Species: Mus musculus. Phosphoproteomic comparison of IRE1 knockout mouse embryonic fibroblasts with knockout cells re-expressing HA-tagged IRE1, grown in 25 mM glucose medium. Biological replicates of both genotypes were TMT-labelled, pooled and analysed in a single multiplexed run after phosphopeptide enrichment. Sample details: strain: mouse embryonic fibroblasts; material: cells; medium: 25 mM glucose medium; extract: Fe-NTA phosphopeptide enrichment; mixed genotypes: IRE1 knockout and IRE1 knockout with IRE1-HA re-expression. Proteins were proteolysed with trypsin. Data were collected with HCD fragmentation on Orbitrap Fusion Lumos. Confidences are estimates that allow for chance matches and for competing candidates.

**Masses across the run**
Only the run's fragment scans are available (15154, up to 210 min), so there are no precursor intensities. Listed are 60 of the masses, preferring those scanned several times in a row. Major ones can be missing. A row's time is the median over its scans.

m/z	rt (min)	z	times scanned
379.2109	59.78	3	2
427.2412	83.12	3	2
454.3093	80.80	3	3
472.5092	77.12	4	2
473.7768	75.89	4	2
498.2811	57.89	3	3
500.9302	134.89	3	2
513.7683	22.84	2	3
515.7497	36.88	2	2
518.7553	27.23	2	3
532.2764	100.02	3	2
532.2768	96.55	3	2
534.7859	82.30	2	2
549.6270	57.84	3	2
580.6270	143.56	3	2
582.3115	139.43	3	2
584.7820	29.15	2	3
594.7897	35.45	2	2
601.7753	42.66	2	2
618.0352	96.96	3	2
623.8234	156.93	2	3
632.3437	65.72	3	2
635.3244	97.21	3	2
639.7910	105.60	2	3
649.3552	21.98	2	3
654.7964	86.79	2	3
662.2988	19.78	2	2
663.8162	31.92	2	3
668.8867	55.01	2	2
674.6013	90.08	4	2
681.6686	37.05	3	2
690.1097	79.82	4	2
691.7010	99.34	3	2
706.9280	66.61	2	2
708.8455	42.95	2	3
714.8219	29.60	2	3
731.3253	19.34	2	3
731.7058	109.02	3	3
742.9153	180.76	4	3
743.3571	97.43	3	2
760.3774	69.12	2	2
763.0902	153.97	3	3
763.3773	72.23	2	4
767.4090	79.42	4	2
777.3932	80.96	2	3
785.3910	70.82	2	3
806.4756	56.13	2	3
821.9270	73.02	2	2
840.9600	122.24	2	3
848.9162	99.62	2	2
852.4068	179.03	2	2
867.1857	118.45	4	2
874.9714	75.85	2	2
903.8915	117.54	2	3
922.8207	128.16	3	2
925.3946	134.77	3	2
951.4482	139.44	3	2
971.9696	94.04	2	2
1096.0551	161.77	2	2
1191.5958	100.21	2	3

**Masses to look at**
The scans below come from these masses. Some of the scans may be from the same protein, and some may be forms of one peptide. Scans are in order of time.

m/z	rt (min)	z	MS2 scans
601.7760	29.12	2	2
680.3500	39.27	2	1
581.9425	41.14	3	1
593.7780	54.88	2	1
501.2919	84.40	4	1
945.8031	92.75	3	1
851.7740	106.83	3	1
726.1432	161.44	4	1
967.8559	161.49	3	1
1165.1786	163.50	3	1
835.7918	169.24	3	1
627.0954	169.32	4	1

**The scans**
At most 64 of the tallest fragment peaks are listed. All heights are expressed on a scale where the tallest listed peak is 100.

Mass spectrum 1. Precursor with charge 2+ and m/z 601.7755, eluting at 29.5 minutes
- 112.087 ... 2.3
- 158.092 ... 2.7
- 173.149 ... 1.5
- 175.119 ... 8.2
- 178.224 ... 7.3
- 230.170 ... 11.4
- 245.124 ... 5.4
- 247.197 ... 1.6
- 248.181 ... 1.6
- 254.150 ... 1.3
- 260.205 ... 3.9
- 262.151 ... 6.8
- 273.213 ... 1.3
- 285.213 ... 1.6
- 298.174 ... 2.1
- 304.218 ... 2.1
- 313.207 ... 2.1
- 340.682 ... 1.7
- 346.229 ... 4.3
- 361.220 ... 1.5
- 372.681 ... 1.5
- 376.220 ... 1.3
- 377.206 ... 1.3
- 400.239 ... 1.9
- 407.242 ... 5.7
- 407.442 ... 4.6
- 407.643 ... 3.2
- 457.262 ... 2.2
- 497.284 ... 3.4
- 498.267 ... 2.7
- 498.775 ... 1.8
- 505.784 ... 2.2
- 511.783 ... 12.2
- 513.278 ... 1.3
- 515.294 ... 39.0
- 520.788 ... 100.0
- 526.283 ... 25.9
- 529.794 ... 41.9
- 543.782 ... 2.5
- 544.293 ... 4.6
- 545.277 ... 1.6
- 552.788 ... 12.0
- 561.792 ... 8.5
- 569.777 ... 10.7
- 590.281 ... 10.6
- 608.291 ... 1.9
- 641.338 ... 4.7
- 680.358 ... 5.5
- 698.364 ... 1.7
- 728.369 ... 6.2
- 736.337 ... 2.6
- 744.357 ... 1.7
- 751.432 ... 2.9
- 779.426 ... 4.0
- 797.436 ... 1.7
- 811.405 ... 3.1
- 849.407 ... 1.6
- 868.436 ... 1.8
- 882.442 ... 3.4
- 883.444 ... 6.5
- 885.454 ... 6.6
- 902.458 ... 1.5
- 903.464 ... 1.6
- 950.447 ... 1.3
Peptide: (+229.16)-M(+15.99)SGS(+79.97)PGVSR
Posterior probability: 95%
Fragment assignments:
- immonium R-NH3, 112.087
- y1-NH3, 158.092
- y1, 175.119
- intact tag, 230.170
- y2-NH3, 245.124
- int. PGV, 254.150
- y2, 262.151
- y3, 361.220
- b1, 377.206
- b2-CH4SO, 400.239
- b3-CH4SO, 457.262
- y5-H2O, 497.284
- y5-NH3, 498.267
- y5, 515.294
- prec-H3PO4++, 552.788
- prec-CH4SO++, 569.777
- b4-H3PO4, 590.281
- y7-H3PO4, 641.338
- y8-H3PO4, 728.369
- b6-H3PO4, 744.357

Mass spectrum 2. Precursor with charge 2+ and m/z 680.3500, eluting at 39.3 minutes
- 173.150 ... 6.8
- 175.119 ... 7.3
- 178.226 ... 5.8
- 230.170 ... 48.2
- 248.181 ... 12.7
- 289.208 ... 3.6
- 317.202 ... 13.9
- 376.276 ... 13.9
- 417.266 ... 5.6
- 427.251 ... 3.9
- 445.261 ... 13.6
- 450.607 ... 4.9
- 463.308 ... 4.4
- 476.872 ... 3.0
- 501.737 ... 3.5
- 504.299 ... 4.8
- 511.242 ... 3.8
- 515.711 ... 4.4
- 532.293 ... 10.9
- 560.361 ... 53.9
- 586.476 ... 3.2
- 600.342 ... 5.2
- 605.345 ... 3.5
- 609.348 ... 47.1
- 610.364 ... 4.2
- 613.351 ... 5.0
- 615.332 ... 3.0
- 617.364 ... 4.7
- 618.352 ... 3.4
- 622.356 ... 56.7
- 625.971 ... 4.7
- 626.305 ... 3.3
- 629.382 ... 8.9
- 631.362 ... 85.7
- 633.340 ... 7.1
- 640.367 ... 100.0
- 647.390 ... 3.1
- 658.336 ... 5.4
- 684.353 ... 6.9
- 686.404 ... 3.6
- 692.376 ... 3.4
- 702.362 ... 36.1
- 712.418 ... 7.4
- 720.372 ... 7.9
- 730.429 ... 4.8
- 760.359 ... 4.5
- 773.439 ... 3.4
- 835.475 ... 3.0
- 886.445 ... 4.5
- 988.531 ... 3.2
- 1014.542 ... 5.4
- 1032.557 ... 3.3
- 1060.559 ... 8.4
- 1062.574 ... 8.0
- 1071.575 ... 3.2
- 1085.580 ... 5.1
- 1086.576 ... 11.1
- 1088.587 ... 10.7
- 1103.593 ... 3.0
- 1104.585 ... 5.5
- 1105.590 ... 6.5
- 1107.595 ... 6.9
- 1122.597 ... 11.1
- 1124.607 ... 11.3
Peptide: (+229.16)-SQSTS(+79.97)PSK(+229.16)
Posterior probability: 95%
Fragment assignments:
- intact tag, 230.170
- a1, 289.208
- b1, 317.202
- y1, 376.276
- a2, 417.266
- b2-H2O, 427.251
- b2, 445.261
- y2, 463.308
- a3, 504.299
- b3, 532.293
- y3, 560.361
- a4, 605.345
- b4-H2O, 615.332
- y4-H3PO4, 629.382
- prec-H3PO4++, 631.362
- b4, 633.340
- b5-H3PO4, 702.362
- y5-H3PO4, 730.429
- b7-H3PO4, 886.445

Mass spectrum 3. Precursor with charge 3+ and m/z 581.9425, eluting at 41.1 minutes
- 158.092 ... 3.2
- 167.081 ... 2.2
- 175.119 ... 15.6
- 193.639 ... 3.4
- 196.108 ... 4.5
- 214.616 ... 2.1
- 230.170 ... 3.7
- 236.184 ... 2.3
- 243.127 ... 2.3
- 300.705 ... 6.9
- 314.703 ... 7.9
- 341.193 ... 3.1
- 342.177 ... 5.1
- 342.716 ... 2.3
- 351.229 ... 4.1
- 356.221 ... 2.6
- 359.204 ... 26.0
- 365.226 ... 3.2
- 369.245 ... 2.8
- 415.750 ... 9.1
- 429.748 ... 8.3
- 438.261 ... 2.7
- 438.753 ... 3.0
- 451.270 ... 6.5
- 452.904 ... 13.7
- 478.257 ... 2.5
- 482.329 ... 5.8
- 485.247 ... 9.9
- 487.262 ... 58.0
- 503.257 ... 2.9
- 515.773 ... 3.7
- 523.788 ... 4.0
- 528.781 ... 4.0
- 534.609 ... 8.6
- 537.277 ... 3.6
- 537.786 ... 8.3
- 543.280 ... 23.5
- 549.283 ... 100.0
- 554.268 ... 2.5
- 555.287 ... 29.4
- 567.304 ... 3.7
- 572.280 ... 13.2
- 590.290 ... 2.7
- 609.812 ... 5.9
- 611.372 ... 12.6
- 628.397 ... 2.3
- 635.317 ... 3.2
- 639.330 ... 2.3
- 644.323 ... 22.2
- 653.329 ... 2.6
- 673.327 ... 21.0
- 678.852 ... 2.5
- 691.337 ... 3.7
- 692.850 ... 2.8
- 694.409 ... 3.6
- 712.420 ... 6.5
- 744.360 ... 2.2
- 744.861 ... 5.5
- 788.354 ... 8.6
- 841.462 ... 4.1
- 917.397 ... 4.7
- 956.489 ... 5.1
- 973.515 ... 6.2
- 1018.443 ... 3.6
Peptide: (+229.16)-RLETEDTSGS(+79.97)PSR
Posterior probability: 98%
Fragment assignments:
- y1-NH3, 158.092
- y1, 175.119
- b1++, 193.639
- y4-H3PO4++, 214.616
- intact tag, 230.170
- y5-H3PO4++, 243.127
- b3++, 314.703
- y3-H2O, 341.193
- y3-NH3, 342.177
- b4-H2O++, 356.221
- y3, 359.204
- b4++, 365.226
- b5++, 429.748
- b6-H2O++, 478.257
- b2-NH3, 482.329
- y5-H3PO4, 485.247
- b6++, 487.262
- b7-H2O++, 528.781
- b7++, 537.786
- prec-H3PO4+++, 549.283
- y6-H3PO4, 572.280
- b9++, 609.812
- b3-NH3, 611.372
- b3, 628.397
- b10-H3PO4++, 644.323
- y7-H3PO4, 673.327
- b11-H3PO4++, 692.850
- b4-NH3, 712.420
- y8-H3PO4, 788.354
- b5-NH3, 841.462
- y9-H3PO4, 917.397
- b6-NH3, 956.489
- b6, 973.515
- y10-H3PO4, 1018.443

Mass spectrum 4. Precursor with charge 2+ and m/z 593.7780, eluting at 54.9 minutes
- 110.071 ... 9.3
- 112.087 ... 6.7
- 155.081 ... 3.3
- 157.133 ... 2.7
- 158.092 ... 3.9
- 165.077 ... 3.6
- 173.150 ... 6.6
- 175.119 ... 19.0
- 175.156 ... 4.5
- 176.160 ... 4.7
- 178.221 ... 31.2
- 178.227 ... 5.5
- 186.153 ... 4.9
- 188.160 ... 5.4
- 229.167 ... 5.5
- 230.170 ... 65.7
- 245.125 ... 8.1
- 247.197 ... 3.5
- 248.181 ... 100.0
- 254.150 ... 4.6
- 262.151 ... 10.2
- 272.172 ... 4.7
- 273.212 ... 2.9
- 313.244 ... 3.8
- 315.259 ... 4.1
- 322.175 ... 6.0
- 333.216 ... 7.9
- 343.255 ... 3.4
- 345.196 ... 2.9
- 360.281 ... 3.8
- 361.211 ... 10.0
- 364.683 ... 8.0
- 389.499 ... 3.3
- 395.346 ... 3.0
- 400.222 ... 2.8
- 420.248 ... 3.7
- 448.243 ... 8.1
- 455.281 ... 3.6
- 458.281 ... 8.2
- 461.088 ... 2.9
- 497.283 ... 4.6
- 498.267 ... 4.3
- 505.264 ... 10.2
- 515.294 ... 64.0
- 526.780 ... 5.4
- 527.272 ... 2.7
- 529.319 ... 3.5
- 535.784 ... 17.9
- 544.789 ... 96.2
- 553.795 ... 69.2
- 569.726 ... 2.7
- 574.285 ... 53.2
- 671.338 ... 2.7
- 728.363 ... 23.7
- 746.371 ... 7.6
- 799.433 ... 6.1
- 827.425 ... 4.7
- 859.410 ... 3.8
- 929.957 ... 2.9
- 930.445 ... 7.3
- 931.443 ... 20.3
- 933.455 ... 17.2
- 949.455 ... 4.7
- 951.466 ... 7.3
Compared with scan 1, the neutral mass is about 15.99 Da lighter. The peaks in common include scan 1's y1, y2 and y5. Shifted by that mass: scan 1's b1 to 361.211.
Peptide: (+229.16)-MSGS(+79.97)PGVSR
Posterior probability: 99%
Fragment assignments:
- immonium R-NH3, 112.087
- int. PG, 155.081
- y1-NH3, 158.092
- y1, 175.119
- intact tag, 230.170
- y2-NH3, 245.125
- int. PGV, 254.150
- y2, 262.151
- a1, 333.216
- b1, 361.211
- a2, 420.248
- b2, 448.243
- y5-H2O, 497.283
- y5-NH3, 498.267
- b3, 505.264
- y5, 515.294
- prec-H3PO4++, 544.789
- b4-H3PO4, 574.285
- b5-H3PO4, 671.338
- b6-H3PO4, 728.363
- b7-H3PO4, 827.425

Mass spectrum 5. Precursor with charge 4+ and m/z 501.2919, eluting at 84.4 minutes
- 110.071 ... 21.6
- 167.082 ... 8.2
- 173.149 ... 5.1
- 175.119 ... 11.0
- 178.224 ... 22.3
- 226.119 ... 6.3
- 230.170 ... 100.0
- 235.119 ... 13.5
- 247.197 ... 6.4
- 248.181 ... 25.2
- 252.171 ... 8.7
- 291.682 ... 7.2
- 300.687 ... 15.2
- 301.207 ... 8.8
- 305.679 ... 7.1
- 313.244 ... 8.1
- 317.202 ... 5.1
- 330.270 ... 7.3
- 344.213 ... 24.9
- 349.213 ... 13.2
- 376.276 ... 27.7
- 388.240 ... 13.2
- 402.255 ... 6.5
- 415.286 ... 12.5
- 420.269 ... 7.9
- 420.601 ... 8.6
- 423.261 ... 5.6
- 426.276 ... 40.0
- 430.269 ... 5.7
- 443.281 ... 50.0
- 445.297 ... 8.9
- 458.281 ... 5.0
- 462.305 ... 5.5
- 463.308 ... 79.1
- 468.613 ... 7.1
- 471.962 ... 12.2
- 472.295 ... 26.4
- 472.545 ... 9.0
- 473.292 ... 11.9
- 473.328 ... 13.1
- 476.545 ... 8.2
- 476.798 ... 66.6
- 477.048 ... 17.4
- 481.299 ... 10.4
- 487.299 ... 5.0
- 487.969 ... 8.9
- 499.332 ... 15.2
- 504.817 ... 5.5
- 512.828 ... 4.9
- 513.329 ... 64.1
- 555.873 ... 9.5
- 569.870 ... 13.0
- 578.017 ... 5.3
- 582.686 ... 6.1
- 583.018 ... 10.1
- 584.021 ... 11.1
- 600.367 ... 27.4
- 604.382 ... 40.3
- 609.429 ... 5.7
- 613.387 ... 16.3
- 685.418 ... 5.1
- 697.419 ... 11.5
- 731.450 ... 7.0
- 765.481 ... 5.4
Peptide: (+229.16)-NVPQK(+229.16)LS(+79.97)PHSK(+229.16)
Posterior probability: 99%
Fragment assignments:
- immonium H, 110.071
- int. PQ, 226.119
- intact tag, 230.170
- int. PH, 235.119
- y3-H2O++, 291.682
- y3++, 300.687
- b1, 344.213
- y4++, 349.213
- y1, 376.276
- a2, 415.286
- b2, 443.281
- y2-H2O, 445.297
- y2, 463.308
- prec-H3PO4++++, 476.798
- prec-H3PO4++++ 13C, 477.048
- b5-NH3++, 504.817
- b5++, 513.329
- b6++, 569.870
- y3, 600.367
- b7-H3PO4++, 604.382
- y4, 697.419
- y9-H3PO4++, 731.450

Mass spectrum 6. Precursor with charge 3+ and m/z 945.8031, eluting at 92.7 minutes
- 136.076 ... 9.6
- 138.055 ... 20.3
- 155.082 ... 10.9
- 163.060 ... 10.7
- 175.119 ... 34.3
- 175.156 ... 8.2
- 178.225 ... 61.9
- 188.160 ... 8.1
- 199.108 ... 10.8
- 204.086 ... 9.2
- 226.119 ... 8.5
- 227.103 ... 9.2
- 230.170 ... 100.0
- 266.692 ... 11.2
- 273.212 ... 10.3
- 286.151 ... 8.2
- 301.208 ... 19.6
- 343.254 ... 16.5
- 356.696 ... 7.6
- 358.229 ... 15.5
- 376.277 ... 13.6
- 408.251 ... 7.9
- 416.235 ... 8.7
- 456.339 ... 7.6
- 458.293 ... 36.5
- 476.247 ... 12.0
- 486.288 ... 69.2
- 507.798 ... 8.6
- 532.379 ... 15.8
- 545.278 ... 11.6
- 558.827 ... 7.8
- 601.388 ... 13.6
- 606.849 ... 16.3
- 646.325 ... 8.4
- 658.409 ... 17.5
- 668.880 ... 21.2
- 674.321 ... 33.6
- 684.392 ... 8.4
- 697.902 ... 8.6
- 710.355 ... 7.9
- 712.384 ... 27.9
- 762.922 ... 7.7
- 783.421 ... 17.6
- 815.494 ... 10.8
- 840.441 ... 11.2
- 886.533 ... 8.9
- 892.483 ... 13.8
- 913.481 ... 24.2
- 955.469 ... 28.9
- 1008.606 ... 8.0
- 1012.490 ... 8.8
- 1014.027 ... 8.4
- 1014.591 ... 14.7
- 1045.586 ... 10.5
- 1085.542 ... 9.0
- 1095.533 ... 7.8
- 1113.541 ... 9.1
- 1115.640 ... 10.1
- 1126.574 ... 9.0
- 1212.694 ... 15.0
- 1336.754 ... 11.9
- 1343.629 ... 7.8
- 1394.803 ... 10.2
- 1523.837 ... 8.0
Peptide: (+229.16)-AGQPEAGDGTTEIS(+79.97)PTGAAGPEK(+229.16)R
Posterior probability: 99%
Fragment assignments:
- int. GP, 155.082
- y1, 175.119
- int. PT, 199.108
- int. QP, 226.119
- int. PE, 227.103
- intact tag, 230.170
- y2++, 266.692
- a1, 273.212
- b1, 301.208
- b2, 358.229
- y5++, 408.251
- a3, 458.293
- b3, 486.288
- y8++, 507.798
- y2, 532.379
- y10++, 606.849
- a5, 684.392
- y12-H3PO4++, 697.902
- b5, 712.384
- b6, 783.421
- y5, 815.494
- b7, 840.441
- y6, 886.533
- b8, 955.469
- b9, 1012.490
- y8, 1014.591
- a10, 1085.542
- b10-H2O, 1095.533
- b10, 1113.541
- y9, 1115.640
- y21-H3PO4++, 1126.574
- y10, 1212.694
- b12, 1343.629
- y12-H3PO4, 1394.803
- y13-H3PO4, 1523.837

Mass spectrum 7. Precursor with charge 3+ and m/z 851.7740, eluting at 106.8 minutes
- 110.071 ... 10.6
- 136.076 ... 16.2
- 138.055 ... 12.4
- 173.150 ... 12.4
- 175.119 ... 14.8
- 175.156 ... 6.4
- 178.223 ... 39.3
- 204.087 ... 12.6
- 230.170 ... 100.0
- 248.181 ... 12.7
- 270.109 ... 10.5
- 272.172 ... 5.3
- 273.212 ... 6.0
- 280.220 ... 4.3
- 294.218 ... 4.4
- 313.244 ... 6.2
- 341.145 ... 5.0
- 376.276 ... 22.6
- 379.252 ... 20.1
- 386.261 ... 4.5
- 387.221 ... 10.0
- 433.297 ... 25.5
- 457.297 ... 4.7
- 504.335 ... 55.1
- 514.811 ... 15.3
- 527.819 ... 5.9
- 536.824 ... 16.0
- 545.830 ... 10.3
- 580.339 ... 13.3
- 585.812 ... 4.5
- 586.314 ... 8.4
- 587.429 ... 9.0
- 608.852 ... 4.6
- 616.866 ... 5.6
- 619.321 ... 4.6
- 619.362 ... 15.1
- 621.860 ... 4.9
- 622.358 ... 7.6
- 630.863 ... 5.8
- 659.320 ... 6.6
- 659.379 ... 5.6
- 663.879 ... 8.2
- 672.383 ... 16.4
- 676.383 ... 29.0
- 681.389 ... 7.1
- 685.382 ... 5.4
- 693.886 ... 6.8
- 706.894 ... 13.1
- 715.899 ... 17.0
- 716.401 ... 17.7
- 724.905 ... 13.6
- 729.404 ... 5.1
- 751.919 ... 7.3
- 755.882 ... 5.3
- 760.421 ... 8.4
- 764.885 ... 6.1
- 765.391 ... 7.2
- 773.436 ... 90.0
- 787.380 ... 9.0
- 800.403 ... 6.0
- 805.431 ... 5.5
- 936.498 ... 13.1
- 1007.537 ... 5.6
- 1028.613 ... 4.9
Peptide: (+229.16)-K(+229.16)TS(+79.97)LSDSTTSAYPGDAGK(+229.16)
Posterior probability: 80%
Alternative assignments: (+229.16)-K(+229.16)T(+79.97)SLSDSTTSAYPGDAGK(+229.16) (10%); (+229.16)-K(+229.16)TSLS(+79.97)DSTTSAYPGDAGK(+229.16) (5%)
The doubt is over which residue is modified.
Fragment assignments, taking the likeliest candidate:
- immonium Y, 136.076
- intact tag, 230.170
- int. PGD, 270.109
- b1++, 294.218
- int. PGDA, 341.145
- y1, 376.276
- b3-H3PO4++, 379.252
- y6++, 387.221
- y2, 433.297
- y3, 504.335
- b6-H3PO4++, 536.824
- b7-H3PO4++, 580.339
- b6++, 585.812
- b1, 587.429
- y4, 619.362
- b8-H3PO4++, 630.863
- y5, 676.383
- b9-H3PO4++, 681.389
- b10-H3PO4++, 724.905
- b11-H3PO4++, 760.421
- b10-H2O++, 764.885
- b10-H2O++ 13C, 765.391
- y6, 773.436
- b11-H2O++, 800.403
- y7, 936.498
- y8, 1007.537

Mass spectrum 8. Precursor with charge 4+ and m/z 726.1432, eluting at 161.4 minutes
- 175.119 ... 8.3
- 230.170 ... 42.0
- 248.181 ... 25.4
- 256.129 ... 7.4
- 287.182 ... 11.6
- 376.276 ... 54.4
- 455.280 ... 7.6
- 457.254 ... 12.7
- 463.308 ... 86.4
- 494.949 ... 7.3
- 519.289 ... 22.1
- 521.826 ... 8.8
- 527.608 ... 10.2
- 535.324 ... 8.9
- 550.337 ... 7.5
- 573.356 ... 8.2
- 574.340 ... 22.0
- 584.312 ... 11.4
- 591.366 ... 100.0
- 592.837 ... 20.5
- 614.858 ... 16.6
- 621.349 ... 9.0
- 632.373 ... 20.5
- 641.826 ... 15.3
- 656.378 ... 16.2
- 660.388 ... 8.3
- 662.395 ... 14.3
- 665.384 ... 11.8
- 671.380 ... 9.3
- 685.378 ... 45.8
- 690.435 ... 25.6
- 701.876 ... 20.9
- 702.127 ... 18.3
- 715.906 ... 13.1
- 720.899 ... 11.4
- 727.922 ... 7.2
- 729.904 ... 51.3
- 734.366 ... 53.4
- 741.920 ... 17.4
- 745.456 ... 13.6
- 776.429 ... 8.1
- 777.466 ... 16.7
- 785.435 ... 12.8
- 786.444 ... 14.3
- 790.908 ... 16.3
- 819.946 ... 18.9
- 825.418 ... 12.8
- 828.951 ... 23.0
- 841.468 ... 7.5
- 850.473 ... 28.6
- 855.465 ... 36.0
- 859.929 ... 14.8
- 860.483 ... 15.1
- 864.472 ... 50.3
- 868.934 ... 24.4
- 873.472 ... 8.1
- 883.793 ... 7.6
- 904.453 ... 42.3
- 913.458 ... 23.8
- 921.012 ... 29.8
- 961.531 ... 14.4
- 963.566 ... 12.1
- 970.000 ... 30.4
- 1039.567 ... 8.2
Peptide: (+229.16)-GVS(+79.97)QEK(+229.16)DGQISSAIVSSVQSK(+229.16)
Posterior probability: 99%
Fragment assignments:
- intact tag, 230.170
- y3-H2O++, 287.182
- y1, 376.276
- b3-H3PO4, 455.280
- y2, 463.308
- b6-H3PO4++, 535.324
- y3-H2O, 573.356
- b6++, 584.312
- y3, 591.366
- b7-H3PO4++, 592.837
- b8-H3PO4++, 621.349
- b7++, 641.826
- b9-H3PO4++, 685.378
- y4, 690.435
- b9++, 734.366
- b10-H3PO4++, 741.920
- y5, 777.466
- b11-H3PO4++, 785.435
- b10++, 790.908
- b11-H2O++, 825.418
- b12-H3PO4++, 828.951
- b13-H3PO4++, 864.472
- b12-H2O++, 868.934
- b13-H2O++, 904.453
- b13++, 913.458
- b14-H3PO4++, 921.012
- y7, 963.566
- b14++, 970.000

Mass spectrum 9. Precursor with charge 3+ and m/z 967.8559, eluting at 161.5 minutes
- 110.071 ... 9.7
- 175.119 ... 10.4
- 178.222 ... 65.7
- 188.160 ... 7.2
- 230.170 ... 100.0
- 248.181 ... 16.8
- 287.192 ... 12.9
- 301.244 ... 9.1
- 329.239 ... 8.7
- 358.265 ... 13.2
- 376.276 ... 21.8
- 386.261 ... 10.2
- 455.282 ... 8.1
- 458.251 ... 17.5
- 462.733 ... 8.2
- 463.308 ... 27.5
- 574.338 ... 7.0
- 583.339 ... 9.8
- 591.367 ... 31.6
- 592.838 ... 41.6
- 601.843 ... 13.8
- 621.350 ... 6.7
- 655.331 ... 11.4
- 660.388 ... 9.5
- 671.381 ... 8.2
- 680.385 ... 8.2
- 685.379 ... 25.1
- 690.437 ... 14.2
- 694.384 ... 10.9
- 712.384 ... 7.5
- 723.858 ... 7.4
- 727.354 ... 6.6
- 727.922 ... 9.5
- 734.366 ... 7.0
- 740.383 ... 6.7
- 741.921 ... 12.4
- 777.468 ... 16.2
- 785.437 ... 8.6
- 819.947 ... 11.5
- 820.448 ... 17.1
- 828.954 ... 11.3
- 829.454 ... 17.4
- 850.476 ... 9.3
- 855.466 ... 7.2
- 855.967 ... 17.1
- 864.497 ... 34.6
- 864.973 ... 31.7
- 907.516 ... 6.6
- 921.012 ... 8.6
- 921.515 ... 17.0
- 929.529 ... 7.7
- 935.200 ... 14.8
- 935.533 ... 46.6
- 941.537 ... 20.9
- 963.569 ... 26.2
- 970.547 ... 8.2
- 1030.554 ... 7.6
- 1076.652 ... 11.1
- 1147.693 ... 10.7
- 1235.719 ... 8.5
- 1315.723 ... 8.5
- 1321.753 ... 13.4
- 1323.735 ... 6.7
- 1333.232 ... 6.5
The same neutral mass as scan 8, in a different charge state and at about the same time. Recurring here: scan 8's b9++, y1, y2, y3, y4, y5 and y7.
Peptide: (+229.16)-GVS(+79.97)QEK(+229.16)DGQISSAIVSSVQSK(+229.16)
Posterior probability: 99%
Fragment assignments:
- intact tag, 230.170
- b1, 287.192
- a2, 358.265
- y1, 376.276
- b2, 386.261
- b3-H3PO4, 455.282
- y2, 463.308
- b4-H3PO4, 583.339
- y3, 591.367
- b7-H3PO4++, 592.838
- b8-H3PO4++, 621.350
- b9-H3PO4++, 685.379
- y4, 690.437
- b5-H3PO4, 712.384
- b9++, 734.366
- b10-H3PO4++, 741.921
- y5, 777.468
- b11-H3PO4++, 785.437
- b12-H3PO4++, 828.954
- b12-H3PO4++ 13C, 829.454
- y6, 864.497
- b14-H3PO4++, 921.012
- b14-H3PO4++ 13C, 921.515
- prec-H3PO4+++, 935.200
- prec-H3PO4+++ 13C, 935.533
- y7, 963.569
- b15-H3PO4++, 970.547
- y8, 1076.652
- y9, 1147.693
- y11, 1321.753

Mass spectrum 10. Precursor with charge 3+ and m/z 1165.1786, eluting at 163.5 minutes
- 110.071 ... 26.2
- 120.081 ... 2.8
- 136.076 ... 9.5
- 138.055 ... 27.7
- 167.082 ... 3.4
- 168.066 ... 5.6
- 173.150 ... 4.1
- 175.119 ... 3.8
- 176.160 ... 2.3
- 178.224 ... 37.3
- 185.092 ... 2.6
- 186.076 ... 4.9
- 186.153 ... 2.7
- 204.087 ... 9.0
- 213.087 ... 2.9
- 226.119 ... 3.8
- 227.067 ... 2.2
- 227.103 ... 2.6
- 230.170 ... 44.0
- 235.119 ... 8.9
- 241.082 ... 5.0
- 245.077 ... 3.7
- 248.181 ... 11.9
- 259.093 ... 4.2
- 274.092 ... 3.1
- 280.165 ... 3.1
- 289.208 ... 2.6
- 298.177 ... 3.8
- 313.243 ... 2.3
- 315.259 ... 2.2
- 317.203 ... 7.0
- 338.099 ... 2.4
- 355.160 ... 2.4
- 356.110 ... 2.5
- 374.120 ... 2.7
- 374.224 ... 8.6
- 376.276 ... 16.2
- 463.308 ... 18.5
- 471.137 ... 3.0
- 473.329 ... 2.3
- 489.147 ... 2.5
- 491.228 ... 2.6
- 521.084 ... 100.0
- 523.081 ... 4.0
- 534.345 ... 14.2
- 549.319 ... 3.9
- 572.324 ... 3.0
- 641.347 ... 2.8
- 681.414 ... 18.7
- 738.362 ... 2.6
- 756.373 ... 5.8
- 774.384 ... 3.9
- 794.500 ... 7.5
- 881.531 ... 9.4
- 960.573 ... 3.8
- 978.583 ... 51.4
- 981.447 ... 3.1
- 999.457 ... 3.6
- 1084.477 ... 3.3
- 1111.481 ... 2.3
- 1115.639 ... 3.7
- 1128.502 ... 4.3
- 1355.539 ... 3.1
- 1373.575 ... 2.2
Peptide: (+229.16)-SGPTS(+79.97)DNEEEDDEEDGSYLHPSLFASK(+229.16)
Posterior probability: 85%
Alternative assignments: (+229.16)-SGPTSDNEEEDDEEDGS(+79.97)YLHPSLFASK(+229.16) (5%); (+229.16)-SGPTSDNEEEDDEEDGSY(+79.97)LHPSLFASK(+229.16) (5%)
The doubt is over which residue is modified.
Fragment assignments, taking the likeliest candidate:
- immonium H, 110.071
- immonium F, 120.081
- immonium Y, 136.076
- intact tag, 230.170
- int. PSL-H2O, 280.165
- a1, 289.208
- int. PSL, 298.177
- b1, 317.203
- int. EED-H2O, 356.110
- int. EED, 374.120
- b2, 374.224
- y1, 376.276
- y2, 463.308
- int. EEDD, 489.147
- y3, 534.345
- y8-H2O++, 549.319
- b4, 572.324
- b5-H3PO4, 641.347
- y4, 681.414
- b6-H3PO4, 756.373
- y5, 794.500
- y6, 881.531
- y7-H2O, 960.573
- y7, 978.583
- b8-H3PO4, 999.457
- y8, 1115.639
- b9-H3PO4, 1128.502

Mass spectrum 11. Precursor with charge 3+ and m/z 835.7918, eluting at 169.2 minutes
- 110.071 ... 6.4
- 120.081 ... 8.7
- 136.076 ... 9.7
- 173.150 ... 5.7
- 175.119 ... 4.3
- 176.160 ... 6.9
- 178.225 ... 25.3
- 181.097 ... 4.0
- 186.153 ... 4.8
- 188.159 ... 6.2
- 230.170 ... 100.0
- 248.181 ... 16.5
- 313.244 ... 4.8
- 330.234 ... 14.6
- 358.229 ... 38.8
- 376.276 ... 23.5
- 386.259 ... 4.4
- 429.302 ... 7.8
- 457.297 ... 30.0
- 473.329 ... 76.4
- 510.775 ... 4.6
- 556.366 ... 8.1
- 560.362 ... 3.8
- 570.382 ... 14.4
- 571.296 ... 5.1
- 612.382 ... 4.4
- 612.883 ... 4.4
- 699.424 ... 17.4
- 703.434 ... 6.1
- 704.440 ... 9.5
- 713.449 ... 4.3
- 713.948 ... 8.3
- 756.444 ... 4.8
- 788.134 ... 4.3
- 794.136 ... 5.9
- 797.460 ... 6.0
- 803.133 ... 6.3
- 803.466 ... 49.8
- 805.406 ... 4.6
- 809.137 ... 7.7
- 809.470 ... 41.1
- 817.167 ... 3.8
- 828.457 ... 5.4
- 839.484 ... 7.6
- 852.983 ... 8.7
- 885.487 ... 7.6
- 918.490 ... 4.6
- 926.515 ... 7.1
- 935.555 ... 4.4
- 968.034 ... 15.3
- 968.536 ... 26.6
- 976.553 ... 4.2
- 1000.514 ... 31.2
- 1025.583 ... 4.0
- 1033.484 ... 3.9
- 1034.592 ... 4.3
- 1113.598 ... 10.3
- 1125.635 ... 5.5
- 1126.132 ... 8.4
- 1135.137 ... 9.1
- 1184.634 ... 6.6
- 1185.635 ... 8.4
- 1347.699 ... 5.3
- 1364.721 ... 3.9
Peptide: (+229.16)-QVLEGEDIAYK(+229.16)FT(+79.97)PK(+229.16)
Posterior probability: 99%
Fragment assignments:
- immonium F, 120.081
- immonium Y, 136.076
- intact tag, 230.170
- a1, 330.234
- b1, 358.229
- y1, 376.276
- a2, 429.302
- b2, 457.297
- y2, 473.329
- y3-H3PO4, 556.366
- b3, 570.382
- y6-H3PO4++, 612.382
- y6-H3PO4++ 13C, 612.883
- b4, 699.424
- y4-H3PO4, 703.434
- y8-H3PO4++, 704.440
- b5, 756.444
- prec-H3PO4+++, 803.133
- b11++, 852.983
- b6, 885.487
- b12++, 926.515
- b13-H3PO4++, 968.034
- b13-H3PO4++ 13C, 968.536
- b7, 1000.514
- y14-H3PO4++, 1025.583
- b8, 1113.598
- b9, 1184.634
- b9 13C, 1185.635
- b10, 1347.699

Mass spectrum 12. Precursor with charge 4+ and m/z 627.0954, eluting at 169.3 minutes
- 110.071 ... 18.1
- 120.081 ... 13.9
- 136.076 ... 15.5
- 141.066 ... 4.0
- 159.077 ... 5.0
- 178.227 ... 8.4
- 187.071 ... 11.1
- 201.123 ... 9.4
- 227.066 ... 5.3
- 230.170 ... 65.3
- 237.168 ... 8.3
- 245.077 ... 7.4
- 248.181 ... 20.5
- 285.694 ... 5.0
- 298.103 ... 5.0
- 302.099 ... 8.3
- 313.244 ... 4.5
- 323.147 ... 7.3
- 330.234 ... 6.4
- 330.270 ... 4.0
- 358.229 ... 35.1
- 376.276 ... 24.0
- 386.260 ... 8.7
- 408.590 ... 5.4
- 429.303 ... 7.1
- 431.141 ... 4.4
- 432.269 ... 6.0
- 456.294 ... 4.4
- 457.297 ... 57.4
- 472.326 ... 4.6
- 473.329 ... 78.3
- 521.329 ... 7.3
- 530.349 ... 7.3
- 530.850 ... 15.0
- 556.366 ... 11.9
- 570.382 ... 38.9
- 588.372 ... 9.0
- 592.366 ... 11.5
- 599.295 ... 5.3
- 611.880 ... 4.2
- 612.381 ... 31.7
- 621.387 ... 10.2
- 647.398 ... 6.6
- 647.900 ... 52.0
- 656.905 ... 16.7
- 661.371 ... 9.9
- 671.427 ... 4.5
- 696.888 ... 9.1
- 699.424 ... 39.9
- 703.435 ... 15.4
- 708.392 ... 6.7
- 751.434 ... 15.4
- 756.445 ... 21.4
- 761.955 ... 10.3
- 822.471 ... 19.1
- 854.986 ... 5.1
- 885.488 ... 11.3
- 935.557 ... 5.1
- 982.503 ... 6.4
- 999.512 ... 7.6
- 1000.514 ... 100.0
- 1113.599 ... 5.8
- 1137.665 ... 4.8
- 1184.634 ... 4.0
Same neutral mass as scan 11, in a different charge state and at about the same time. Recurring here: that scan's b4, b5, b6, b7, b8, b9, y1 and y2.
Peptide: (+229.16)-QVLEGEDIAYK(+229.16)FT(+79.97)PK(+229.16)
Posterior probability: 99%
Fragment assignments:
- immonium F, 120.081
- immonium Y, 136.076
- int. EG-CO, 159.077
- int. EG, 187.071
- int. ED-H2O, 227.066
- intact tag, 230.170
- y2++, 237.168
- int. ED, 245.077
- int. GED, 302.099
- a1, 330.234
- b1, 358.229
- y1, 376.276
- a2, 429.303
- int. EGED, 431.141
- b2, 457.297
- y2, 473.329
- int. YK(+229.16), 521.329
- y5-H3PO4++, 530.850
- y3-H3PO4, 556.366
- b3, 570.382
- int. AYK(+229.16), 592.366
- y6-H3PO4++, 612.381
- y7-H3PO4++, 647.900
- y6++, 661.371
- a4, 671.427
- y7++, 696.888
- b4, 699.424
- y4-H3PO4, 703.435
- b5, 756.445
- y9-H3PO4++, 761.955
- y11-H3PO4++, 854.986
- b6, 885.488
- b7-H2O, 982.503
- b7, 1000.514
- b8, 1113.599
- b9, 1184.634

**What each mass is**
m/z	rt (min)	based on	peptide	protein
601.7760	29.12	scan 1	(+229.16)-M(+15.99)SGS(+79.97)PGVSR	Sfswap
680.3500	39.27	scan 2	(+229.16)-SQSTS(+79.97)PSK(+229.16)	Sfswap
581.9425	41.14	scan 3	(+229.16)-RLETEDTSGS(+79.97)PSR	Lmnb2
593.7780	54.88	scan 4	(+229.16)-MSGS(+79.97)PGVSR	Sfswap
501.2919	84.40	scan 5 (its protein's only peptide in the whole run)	(+229.16)-NVPQK(+229.16)LS(+79.97)PHSK(+229.16)	Map3k12 (rests on one peptide)
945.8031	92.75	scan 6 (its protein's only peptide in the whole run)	(+229.16)-AGQPEAGDGTTEIS(+79.97)PTGAAGPEK(+229.16)R	Nop53 (rests on one peptide)
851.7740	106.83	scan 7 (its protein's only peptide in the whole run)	(+229.16)-K(+229.16)TS(+79.97)LSDSTTSAYPGDAGK(+229.16) (site uncertain)	Rab3gap1 (rests on one peptide)
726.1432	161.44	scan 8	(+229.16)-GVS(+79.97)QEK(+229.16)DGQISSAIVSSVQSK(+229.16)	Sfswap
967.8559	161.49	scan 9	(+229.16)-GVS(+79.97)QEK(+229.16)DGQISSAIVSSVQSK(+229.16)	Sfswap
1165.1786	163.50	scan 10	(+229.16)-SGPTS(+79.97)DNEEEDDEEDGSYLHPSLFASK(+229.16) (site uncertain)	Sfswap
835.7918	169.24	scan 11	(+229.16)-QVLEGEDIAYK(+229.16)FT(+79.97)PK(+229.16)	Lmnb2
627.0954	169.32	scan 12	(+229.16)-QVLEGEDIAYK(+229.16)FT(+79.97)PK(+229.16)	Lmnb2

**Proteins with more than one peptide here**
- Scans 1, 2, 4, 8, 9 and 10: 4 peptides of Splicing factor, suppressor of white-apricot homolog (Sfswap, Q3USH5). These scans cover residues 279-305, 828-836, 863-870 and 901-921 of its 945 residues.
- Scans 3, 11 and 12: 2 peptides of Lamin-B2 (Lmnb2, P21619). These scans cover residues 418-430 and 482-496 of its 596 residues.